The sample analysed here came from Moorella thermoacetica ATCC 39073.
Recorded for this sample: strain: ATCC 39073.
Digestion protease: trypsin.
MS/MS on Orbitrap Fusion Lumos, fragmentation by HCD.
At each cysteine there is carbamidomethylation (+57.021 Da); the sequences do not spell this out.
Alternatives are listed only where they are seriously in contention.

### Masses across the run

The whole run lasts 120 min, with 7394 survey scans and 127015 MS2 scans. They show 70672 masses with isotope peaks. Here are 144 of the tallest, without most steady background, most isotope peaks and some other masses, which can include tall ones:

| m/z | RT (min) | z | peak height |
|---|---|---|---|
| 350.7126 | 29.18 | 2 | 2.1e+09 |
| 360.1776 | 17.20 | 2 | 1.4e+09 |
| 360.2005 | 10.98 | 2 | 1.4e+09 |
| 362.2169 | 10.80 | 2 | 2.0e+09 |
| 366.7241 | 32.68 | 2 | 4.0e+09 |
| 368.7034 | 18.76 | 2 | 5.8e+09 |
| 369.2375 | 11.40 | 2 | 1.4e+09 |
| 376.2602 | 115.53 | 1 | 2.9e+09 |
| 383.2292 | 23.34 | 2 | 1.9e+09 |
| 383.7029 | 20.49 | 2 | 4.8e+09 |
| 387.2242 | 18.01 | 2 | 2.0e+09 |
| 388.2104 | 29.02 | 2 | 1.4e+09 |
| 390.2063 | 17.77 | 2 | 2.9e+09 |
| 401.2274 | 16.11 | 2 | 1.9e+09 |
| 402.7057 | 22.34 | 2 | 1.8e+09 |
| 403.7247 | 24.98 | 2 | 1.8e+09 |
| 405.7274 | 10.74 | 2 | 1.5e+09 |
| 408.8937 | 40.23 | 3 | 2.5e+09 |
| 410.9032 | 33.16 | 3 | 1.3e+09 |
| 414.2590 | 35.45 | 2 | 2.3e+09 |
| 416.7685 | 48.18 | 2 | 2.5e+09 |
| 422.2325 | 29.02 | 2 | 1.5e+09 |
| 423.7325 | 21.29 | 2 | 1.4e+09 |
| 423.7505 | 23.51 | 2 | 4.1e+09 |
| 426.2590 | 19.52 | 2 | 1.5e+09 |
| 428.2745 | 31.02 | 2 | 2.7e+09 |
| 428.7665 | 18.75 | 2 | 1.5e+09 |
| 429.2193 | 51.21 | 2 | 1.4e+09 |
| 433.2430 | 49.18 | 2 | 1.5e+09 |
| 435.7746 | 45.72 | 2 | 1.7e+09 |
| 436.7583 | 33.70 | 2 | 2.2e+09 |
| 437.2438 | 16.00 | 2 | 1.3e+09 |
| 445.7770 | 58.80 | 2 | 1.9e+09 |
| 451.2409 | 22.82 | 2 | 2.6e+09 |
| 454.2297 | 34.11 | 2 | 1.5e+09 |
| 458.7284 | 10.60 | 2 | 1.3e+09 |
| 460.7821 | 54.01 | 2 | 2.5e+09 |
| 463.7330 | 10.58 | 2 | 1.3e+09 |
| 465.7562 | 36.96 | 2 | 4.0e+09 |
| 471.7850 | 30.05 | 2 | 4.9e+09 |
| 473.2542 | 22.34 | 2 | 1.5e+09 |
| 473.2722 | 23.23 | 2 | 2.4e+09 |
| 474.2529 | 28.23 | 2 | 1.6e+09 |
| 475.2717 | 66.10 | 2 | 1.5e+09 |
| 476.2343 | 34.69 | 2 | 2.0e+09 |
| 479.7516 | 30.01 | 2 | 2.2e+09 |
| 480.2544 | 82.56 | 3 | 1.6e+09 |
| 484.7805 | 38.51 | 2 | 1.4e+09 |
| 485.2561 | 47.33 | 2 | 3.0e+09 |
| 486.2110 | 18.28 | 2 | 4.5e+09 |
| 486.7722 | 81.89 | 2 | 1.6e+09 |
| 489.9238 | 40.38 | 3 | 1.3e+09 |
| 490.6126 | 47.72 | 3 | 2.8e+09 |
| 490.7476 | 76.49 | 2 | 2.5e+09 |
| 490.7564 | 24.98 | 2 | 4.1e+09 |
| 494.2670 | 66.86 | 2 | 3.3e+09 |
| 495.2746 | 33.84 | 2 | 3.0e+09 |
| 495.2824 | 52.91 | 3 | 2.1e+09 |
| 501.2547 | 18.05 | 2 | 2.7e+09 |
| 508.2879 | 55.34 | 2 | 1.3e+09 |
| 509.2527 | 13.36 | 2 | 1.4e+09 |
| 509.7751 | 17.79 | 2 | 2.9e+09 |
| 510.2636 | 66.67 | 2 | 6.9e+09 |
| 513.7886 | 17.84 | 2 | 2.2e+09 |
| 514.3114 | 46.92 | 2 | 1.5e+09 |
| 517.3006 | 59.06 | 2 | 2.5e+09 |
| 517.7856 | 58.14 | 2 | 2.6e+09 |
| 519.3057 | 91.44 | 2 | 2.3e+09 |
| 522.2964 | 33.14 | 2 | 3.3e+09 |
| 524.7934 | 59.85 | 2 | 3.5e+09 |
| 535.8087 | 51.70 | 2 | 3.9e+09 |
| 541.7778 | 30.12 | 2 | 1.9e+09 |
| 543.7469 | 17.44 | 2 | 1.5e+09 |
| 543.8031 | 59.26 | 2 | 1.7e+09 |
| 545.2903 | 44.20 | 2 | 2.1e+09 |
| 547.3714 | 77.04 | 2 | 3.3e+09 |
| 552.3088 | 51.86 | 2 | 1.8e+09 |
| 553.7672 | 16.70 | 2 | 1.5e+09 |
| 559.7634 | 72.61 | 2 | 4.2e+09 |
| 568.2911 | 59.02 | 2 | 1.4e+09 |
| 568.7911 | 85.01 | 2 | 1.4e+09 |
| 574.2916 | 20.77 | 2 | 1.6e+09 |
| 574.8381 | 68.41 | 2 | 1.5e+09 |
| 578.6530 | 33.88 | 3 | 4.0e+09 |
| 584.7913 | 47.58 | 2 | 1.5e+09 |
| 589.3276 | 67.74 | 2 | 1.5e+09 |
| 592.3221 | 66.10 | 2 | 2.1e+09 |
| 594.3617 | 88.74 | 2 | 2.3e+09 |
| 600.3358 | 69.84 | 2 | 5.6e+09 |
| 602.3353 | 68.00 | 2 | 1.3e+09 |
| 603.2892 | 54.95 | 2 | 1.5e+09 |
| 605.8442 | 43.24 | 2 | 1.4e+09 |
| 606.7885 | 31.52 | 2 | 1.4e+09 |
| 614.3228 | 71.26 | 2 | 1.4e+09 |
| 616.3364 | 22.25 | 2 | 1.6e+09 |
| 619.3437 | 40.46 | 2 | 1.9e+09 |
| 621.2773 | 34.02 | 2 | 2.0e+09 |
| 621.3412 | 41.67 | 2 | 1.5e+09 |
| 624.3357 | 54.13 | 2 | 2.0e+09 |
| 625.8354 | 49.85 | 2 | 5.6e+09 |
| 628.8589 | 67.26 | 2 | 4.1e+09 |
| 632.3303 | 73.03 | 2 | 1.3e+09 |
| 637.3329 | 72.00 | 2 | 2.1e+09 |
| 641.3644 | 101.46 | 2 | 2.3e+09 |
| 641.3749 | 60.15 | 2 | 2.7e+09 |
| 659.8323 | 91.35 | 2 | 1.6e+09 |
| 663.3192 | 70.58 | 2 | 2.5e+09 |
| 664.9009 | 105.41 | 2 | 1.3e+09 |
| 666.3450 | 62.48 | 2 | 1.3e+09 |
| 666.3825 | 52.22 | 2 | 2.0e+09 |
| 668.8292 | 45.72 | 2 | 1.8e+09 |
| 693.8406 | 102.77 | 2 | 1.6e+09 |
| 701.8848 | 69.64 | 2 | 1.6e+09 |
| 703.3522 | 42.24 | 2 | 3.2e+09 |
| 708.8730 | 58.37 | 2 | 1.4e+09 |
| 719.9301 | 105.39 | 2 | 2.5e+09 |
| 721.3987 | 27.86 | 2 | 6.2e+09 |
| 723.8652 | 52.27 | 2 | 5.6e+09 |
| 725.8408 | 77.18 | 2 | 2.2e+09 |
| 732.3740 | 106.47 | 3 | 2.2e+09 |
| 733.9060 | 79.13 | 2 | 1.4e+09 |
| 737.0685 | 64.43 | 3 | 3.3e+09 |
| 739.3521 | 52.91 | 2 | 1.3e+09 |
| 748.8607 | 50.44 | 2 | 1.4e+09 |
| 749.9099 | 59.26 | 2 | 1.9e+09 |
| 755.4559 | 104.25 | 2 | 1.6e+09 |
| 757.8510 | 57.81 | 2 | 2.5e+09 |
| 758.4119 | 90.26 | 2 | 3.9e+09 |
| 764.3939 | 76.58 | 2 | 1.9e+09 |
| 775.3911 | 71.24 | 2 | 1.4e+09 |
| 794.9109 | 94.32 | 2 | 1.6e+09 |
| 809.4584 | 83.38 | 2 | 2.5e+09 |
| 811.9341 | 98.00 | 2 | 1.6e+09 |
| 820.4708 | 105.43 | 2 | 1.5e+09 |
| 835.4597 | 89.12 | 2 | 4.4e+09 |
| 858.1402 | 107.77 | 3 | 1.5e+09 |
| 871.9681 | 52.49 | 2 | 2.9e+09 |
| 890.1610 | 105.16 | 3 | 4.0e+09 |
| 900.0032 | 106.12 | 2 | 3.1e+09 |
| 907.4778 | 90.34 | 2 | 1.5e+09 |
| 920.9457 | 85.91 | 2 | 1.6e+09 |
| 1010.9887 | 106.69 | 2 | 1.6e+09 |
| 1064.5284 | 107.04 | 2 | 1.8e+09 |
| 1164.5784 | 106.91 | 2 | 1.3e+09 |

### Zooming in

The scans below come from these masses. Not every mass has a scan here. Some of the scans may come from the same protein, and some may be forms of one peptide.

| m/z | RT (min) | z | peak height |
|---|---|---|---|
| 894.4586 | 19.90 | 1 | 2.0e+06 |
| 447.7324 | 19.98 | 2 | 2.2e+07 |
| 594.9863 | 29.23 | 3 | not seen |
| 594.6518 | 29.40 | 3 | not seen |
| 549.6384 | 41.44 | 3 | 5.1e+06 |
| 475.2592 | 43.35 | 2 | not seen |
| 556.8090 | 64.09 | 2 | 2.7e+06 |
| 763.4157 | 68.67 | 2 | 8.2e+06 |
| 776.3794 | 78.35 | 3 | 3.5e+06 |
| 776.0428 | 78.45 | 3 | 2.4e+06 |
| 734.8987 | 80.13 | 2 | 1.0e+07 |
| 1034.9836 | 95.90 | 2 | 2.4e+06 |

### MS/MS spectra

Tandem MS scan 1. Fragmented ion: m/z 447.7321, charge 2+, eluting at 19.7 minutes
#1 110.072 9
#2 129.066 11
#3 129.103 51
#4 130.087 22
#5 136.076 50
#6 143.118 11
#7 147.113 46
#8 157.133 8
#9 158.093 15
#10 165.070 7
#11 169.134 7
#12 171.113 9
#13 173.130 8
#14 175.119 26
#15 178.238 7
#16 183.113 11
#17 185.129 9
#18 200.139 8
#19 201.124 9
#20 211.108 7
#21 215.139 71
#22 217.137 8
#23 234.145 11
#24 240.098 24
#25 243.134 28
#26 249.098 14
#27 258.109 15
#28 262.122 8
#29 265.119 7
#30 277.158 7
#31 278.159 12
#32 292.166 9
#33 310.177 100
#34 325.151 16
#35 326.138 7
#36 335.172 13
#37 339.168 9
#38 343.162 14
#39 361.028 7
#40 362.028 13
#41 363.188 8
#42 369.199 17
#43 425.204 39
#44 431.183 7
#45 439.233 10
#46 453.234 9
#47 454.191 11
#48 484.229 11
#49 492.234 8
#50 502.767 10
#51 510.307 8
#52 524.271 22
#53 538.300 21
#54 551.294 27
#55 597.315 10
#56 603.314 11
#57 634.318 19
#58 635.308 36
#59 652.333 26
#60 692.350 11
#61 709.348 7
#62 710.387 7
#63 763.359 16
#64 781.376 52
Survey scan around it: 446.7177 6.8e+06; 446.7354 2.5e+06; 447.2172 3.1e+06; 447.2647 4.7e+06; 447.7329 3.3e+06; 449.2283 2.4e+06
ID: IEQVDYK
Posterior probability: 0.99
Protein: Small ribosomal subunit protein bS18 (rpsR, Q2RM70)
Fragment matches:
129.103  y1-18
130.087  y1-17
136.076  imm. Y
147.113  y1
215.139  a2
240.098  EQ-18 internal
243.134  b2
258.109  EQ internal
292.166  y2-18
310.177  y2
343.162  QVD internal
425.204  y3
453.234  b4-17
524.271  y4
634.318  y5-18
635.308  y5-17
652.333  y5
763.359  y6-18
781.376  y6

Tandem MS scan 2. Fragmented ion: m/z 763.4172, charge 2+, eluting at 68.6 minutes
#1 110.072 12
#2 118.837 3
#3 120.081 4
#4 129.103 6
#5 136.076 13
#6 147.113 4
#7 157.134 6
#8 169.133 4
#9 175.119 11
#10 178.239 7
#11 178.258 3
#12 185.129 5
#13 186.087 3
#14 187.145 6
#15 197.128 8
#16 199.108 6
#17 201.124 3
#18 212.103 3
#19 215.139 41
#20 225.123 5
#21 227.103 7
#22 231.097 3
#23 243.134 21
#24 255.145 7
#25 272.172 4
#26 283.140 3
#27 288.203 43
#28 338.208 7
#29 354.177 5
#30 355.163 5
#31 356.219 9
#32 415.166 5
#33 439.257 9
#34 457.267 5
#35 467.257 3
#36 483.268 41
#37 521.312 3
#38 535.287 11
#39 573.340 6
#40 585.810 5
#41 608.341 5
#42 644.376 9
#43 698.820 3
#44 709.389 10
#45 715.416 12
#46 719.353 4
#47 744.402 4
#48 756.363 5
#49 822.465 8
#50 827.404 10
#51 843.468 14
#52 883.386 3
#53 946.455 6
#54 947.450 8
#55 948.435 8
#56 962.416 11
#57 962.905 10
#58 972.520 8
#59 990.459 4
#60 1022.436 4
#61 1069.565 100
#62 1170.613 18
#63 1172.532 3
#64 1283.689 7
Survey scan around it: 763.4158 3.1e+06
ID: EILTPEQAAAVDIR
Posterior probability: 0.99
Protein: ATP-dependent helicase/nuclease subunit A (addA, Q2RL77)
Fragment matches:
175.119  y1
199.108  TP internal
215.139  a2
225.123  b2-18
227.103  PE internal
243.134  b2
288.203  y2
338.208  b3-18
355.163  PEQ internal
356.219  b3
439.257  b4-18
457.267  b4
535.287  y10(2+)
573.340  y5
585.810  y11(2+)
644.376  y6
715.416  y7
843.468  y8
972.520  y9
1069.565  y10
1170.613  y11
1283.689  y12

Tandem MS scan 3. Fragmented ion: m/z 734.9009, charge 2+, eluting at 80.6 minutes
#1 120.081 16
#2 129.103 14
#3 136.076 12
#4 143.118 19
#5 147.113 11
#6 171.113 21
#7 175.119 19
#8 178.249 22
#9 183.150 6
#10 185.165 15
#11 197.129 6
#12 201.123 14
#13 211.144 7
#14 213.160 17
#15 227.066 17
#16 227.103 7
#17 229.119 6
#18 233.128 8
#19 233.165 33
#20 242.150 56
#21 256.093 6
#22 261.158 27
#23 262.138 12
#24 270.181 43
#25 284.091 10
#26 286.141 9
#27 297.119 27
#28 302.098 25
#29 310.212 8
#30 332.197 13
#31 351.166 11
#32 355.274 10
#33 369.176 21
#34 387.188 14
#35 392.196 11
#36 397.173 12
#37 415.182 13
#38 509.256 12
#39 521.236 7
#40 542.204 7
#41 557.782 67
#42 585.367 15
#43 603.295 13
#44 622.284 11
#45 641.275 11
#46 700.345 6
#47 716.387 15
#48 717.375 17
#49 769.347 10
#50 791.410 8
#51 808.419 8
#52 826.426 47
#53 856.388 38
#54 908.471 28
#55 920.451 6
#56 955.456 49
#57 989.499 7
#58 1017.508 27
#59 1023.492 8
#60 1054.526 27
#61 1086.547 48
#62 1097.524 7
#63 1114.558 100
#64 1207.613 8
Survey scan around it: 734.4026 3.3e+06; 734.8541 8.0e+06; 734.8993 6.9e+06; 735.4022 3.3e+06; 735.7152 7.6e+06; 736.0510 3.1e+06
ID: unassigned
A peptide near this m/z would explain some peaks: EDGLVVSFTEMNK/2 at m/z 734.85, with y1 147.113, y2 261.158, b3 302.098, y3 392.196, b4 415.182, y4 521.236, y5 622.284, y7 856.388, y8 955.456, y9 1054.526

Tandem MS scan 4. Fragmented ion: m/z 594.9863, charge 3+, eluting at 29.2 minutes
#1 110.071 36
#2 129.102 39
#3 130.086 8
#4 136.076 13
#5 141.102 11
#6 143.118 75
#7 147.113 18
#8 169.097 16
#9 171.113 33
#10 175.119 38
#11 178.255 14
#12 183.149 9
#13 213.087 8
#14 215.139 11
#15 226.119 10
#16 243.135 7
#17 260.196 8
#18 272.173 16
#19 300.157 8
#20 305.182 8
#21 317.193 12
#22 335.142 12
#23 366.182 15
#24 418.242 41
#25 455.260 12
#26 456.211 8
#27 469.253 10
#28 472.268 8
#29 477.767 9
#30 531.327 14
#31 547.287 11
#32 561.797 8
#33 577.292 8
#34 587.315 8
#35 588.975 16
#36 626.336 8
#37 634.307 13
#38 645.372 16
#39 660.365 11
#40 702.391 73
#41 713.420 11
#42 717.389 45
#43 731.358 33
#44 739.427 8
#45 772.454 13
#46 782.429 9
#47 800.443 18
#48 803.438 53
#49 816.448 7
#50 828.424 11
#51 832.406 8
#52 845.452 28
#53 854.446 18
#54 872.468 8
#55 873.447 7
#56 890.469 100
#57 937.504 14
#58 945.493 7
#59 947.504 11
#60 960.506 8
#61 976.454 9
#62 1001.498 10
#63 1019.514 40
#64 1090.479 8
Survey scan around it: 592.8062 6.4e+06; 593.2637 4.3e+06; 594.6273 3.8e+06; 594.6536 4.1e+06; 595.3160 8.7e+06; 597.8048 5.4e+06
ID: RPAFLQSHQGLTAAER via the M+1 peak
Posterior probability: 0.99
Protein: ATP-dependent helicase/nuclease subunit A (addA, Q2RL77)
Fragment matches:
110.071  imm. H
175.119  y1
469.253  b8(2+)
472.268  b4
547.287  y5
561.797  b10(2+)
588.975  precursor-17(3+)
660.365  y6
713.420  b6
717.389  y7
772.454  a7
782.429  b7-18
800.443  b7
828.424  y8-17
845.452  y8
937.504  b8

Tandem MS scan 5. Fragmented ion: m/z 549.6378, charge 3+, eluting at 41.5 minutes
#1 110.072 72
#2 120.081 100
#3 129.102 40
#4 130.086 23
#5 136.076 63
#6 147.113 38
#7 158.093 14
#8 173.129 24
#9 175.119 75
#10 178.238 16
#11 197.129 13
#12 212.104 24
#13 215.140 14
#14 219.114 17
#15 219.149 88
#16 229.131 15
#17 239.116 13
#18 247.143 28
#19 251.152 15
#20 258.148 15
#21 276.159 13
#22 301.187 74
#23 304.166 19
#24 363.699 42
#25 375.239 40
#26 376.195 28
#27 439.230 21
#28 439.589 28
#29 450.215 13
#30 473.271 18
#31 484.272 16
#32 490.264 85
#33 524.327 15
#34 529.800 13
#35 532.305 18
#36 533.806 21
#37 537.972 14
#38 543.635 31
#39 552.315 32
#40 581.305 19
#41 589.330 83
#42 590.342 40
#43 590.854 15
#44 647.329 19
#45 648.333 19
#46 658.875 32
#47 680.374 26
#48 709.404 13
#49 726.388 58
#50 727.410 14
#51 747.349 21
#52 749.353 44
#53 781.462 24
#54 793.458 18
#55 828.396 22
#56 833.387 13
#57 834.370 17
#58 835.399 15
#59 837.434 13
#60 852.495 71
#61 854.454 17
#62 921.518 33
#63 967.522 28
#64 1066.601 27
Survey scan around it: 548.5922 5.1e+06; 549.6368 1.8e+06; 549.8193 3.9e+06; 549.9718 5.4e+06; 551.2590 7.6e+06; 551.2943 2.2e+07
ID: GTATHLVLQHVDLSR
Posterior probability: 0.99
Protein: ATP-dependent helicase/nuclease subunit A (addA, Q2RL77)
Fragment matches:
110.072  imm. H
158.093  y1-17
175.119  y1
212.104  b3-18
239.116  TH internal
251.152  HL internal
363.699  y6(2+)
375.239  y3
450.215  b5-18
473.271  y12(3+)
484.272  y8(2+)
490.264  y4
533.806  y9(2+)
543.635  precursor-18(3+)
581.305  b6
589.330  y5
590.342  y10(2+)
658.875  y11(2+)
680.374  b7
709.404  y12(2+)
726.388  y6
793.458  b8
854.454  y7
921.518  b9
967.522  y8
1066.601  y9

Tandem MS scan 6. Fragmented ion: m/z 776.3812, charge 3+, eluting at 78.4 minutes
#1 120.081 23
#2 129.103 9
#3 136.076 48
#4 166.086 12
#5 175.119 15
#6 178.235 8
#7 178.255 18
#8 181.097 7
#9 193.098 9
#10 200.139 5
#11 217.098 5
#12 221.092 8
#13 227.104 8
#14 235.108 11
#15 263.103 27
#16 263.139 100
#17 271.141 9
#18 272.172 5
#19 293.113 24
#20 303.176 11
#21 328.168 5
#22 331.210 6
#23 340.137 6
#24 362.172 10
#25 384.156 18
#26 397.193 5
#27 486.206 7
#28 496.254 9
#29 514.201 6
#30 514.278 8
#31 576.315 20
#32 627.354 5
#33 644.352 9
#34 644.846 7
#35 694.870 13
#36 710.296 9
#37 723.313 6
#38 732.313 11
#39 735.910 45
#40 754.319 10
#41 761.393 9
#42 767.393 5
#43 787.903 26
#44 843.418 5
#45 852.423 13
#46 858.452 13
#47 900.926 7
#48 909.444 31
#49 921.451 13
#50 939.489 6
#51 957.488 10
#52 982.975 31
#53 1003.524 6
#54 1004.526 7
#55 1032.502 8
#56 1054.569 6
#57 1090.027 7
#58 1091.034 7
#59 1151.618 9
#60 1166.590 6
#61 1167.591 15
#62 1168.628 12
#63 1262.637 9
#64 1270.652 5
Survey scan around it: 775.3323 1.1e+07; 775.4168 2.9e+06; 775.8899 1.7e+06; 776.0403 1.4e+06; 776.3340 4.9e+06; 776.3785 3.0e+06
ID: FDVFNEGETPLRPGENTFTR via the M+1 peak
Posterior probability: 0.99
Protein: ATP-dependent helicase/nuclease subunit A (addA, Q2RL77)
Fragment matches:
120.081  imm. F
175.119  y1
235.108  a2
263.103  b2
362.172  b3
694.870  y12(2+)
787.903  y14(2+)
843.418  y15-18(2+)
852.423  y15(2+)
900.926  y16-17(2+)
909.444  y16(2+)
921.451  y8
982.975  y17(2+)
1090.027  y19(2+)
1270.652  y11-17

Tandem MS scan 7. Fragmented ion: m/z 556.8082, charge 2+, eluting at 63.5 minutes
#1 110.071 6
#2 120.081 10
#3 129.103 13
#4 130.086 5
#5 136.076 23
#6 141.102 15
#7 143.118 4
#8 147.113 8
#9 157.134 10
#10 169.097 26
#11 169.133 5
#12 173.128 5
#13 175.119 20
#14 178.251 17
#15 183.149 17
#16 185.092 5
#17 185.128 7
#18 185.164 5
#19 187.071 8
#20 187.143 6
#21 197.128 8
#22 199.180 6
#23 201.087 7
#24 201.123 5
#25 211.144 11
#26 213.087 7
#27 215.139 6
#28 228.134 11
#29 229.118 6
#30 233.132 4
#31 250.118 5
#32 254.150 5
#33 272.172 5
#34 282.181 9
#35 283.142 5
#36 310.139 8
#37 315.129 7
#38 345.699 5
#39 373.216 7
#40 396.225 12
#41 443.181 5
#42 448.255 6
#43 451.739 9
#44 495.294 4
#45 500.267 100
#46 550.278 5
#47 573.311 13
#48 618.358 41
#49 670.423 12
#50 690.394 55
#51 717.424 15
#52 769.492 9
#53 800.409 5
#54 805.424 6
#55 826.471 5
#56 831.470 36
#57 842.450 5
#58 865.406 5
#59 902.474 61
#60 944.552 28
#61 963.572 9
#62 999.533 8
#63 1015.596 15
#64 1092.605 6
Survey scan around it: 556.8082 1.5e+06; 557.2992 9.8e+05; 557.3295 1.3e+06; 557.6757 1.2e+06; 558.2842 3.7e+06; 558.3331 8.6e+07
ID: IPPDPLAAYR
Posterior probability: 0.75
Protein: ATP-dependent helicase/nuclease subunit A (addA, Q2RL77), if the peptide is right
Fragment matches:
136.076  imm. Y
175.119  y1
183.149  a2
211.144  b2
282.181  PLA internal
310.139  PPD internal
345.699  y6(2+)
451.739  y8(2+)
500.267  y9(2+)
690.394  y6
805.424  y7
902.474  y8
999.533  y9

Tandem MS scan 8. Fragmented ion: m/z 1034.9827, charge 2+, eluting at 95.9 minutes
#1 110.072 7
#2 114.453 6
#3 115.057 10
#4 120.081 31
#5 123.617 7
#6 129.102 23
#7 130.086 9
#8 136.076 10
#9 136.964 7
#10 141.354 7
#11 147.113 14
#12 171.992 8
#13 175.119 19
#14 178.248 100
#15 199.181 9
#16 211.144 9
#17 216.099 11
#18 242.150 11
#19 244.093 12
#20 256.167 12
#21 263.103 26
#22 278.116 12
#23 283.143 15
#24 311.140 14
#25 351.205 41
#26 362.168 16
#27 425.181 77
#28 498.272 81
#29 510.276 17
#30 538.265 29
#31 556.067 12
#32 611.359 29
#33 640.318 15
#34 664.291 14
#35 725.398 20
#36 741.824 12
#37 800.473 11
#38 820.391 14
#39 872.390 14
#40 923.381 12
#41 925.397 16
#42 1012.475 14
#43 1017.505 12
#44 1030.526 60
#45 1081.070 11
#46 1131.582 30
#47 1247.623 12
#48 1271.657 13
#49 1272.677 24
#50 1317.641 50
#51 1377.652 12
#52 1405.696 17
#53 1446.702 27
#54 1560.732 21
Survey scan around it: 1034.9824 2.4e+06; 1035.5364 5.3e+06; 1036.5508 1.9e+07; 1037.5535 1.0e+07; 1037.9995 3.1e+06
ID: FDVFNEGETPLRPGENTF
Posterior probability: 0.99
Protein: ATP-dependent helicase/nuclease subunit A (addA, Q2RL77)
Fragment matches:
120.081  imm. F
263.103  b2
362.168  b3
664.291  y6
820.391  y7
1030.526  y9
1131.582  y10
1317.641  y12
1405.696  b12
1446.702  y13
1560.732  y14

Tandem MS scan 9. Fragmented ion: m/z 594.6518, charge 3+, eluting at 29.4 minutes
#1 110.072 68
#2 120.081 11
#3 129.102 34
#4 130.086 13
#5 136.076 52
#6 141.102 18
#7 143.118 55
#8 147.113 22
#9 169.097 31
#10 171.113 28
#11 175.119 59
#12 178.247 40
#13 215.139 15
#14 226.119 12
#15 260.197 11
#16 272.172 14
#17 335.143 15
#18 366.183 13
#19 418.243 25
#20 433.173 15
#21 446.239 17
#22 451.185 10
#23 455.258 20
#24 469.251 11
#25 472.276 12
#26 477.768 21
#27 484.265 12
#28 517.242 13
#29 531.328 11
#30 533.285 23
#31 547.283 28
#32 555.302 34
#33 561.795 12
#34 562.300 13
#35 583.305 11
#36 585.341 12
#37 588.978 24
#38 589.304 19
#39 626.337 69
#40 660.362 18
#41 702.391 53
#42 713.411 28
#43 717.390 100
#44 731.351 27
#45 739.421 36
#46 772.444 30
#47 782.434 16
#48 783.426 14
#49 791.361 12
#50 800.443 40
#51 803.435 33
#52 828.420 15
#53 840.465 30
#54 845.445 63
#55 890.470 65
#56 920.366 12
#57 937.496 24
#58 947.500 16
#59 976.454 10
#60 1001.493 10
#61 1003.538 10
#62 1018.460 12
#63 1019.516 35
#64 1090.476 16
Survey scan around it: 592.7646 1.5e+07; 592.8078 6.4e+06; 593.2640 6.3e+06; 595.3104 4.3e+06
ID: RPAFLQSHQGLTAAER
Posterior probability: 0.99
Protein: ATP-dependent helicase/nuclease subunit A (addA, Q2RL77)
Fragment matches:
110.072  imm. H
120.081  imm. F
175.119  y1
446.239  y4
469.251  b8(2+)
472.276  b4
533.285  b9(2+)
547.283  y5
561.795  b10(2+)
562.300  b10(2+) M+1
585.341  b5
588.978  precursor-17(3+)
660.362  y6
713.411  b6
717.390  y7
772.444  a7
782.434  b7-18
783.426  b7-17
800.443  b7
828.420  y8-17
845.445  y8
937.496  b8

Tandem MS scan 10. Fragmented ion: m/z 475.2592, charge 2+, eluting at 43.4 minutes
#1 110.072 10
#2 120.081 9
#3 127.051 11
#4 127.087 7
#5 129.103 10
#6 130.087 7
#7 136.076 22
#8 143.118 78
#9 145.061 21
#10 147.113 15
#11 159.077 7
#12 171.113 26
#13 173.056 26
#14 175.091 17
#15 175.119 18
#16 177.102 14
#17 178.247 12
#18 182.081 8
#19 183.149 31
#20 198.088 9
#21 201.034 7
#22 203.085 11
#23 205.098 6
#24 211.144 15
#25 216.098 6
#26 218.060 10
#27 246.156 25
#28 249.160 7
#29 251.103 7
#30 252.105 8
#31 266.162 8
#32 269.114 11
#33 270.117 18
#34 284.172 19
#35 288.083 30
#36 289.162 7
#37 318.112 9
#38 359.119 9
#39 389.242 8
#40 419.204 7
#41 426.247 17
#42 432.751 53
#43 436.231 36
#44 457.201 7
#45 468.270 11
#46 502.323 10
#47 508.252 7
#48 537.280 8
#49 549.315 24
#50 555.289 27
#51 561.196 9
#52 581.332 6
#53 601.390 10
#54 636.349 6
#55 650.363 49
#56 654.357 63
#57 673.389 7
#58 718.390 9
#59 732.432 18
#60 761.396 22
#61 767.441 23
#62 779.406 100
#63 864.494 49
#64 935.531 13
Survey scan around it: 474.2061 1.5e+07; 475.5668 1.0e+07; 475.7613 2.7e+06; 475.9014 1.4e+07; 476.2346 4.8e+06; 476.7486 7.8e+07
ID: AVETIFNR
Posterior probability: 0.99
Protein: ATP-dependent helicase/nuclease subunit A (addA, Q2RL77)
Fragment matches:
120.081  imm. F
143.118  a2
171.113  b2
175.119  y1
289.162  y2
419.204  y3-17
436.231  y3
549.315  y4
650.363  y5
761.396  y6-18
779.406  y6

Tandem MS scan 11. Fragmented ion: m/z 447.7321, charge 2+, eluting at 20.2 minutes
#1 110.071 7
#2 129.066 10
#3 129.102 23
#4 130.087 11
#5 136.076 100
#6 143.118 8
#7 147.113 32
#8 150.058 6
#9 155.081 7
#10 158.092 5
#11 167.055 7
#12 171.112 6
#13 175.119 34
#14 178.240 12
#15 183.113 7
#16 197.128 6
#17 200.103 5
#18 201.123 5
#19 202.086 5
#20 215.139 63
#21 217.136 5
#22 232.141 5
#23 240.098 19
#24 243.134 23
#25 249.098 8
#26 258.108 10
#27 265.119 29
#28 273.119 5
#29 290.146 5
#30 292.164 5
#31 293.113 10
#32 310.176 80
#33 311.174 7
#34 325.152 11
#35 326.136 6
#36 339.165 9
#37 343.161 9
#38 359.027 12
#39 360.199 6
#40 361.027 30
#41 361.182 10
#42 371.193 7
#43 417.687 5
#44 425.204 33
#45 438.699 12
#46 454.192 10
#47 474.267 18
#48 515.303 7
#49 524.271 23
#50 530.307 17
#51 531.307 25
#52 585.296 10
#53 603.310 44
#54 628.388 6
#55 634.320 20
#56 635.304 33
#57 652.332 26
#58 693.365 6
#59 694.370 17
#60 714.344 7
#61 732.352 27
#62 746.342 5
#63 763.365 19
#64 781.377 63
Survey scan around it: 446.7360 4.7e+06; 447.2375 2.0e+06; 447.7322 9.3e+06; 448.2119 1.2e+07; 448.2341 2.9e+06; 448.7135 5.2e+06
Same precursor as scan 1 and at about the same time. The peaks in common include that scan's b2, y1, y2, y3, y4, y5 and y6.
ID: IEQVDYK
Posterior probability: 0.99
Protein: Small ribosomal subunit protein bS18 (rpsR, Q2RM70)
Fragment matches:
129.102  y1-18
130.087  y1-17
136.076  imm. Y
147.113  y1
215.139  a2
240.098  EQ-18 internal
243.134  b2
258.108  EQ internal
292.164  y2-18
310.176  y2
343.161  QVD internal
371.193  b3
425.204  y3
524.271  y4
634.320  y5-18
635.304  y5-17
652.332  y5
763.365  y6-18
781.377  y6
Likely co-fragmented peptide: AGAYGIQGR/2 at m/z 446.73, with b2 129.066, y1 175.119, b3 200.103, y2 232.141, y3 360.199, y5 530.307, y6 693.365

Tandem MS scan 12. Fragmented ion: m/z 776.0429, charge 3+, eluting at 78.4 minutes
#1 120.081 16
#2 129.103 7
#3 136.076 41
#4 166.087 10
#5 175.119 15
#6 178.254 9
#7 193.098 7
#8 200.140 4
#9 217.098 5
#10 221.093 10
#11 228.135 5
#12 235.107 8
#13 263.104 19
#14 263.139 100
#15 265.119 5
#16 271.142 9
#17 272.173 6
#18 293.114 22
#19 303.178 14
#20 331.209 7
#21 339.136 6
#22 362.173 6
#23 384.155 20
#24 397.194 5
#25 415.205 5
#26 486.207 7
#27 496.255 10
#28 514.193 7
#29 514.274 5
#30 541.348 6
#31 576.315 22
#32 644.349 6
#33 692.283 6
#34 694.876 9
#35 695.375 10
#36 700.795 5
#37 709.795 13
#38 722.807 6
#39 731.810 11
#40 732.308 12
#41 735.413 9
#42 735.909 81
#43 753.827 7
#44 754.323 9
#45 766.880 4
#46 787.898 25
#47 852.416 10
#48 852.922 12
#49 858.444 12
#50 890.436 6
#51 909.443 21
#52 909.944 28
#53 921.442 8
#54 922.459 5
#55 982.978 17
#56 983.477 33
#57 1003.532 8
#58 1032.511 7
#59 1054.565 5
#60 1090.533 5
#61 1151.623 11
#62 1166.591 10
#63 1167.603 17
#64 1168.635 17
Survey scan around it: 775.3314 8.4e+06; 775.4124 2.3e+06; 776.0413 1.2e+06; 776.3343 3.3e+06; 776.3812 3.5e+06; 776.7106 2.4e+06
Relative to scan 8, this peptide measures about 257.16 Da heavier. Shared peaks include that scan's b2 and b3. Shifted by that mass: that scan's y6 to 921.442 (y8 here).
ID: FDVFNEGETPLRPGENTFTR
Posterior probability: 0.90
Protein: ATP-dependent helicase/nuclease subunit A (addA, Q2RL77)
Fragment matches:
120.081  imm. F
175.119  y1
235.107  a2
263.104  b2
362.173  b3
644.349  y11(2+)
694.876  y12(2+)
695.375  y12(2+) M+1
787.898  y14(2+)
852.416  y15(2+)
852.922  y15(2+) M+1
909.443  y16(2+)
909.944  y16(2+) M+1
921.442  y8
982.978  y17(2+)
983.477  y17(2+) M+1
1032.511  y18(2+)

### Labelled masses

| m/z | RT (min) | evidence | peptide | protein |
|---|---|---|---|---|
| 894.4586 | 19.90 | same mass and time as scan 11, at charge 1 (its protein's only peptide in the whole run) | IEQVDYK | rpsR (rests on one peptide) |
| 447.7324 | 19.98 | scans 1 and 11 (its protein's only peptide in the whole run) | IEQVDYK | rpsR (rests on one peptide) |
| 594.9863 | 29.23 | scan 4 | RPAFLQSHQGLTAAER via the M+1 peak | addA |
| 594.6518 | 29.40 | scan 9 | RPAFLQSHQGLTAAER | addA |
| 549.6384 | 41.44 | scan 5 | GTATHLVLQHVDLSR | addA |
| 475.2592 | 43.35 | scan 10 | AVETIFNR | addA |
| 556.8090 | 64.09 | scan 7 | IPPDPLAAYR (uncertain) | addA, if the peptide is right |
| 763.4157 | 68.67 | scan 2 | EILTPEQAAAVDIR | addA |
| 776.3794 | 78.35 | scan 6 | FDVFNEGETPLRPGENTFTR via the M+1 peak | addA |
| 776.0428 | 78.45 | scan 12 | FDVFNEGETPLRPGENTFTR | addA |
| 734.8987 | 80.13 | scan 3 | no label | - |
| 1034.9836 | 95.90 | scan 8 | FDVFNEGETPLRPGENTF | addA |

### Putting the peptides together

- Scans 2, 4, 5, 6, 8, 9, 10 and 12: 6 peptides of ATP-dependent helicase/nuclease subunit A (addA, Q2RL77). These scans cover residues 1203-1253, 1271-1284 and 1378-1385 of its 1405 residues. Scan 7 may belong here too.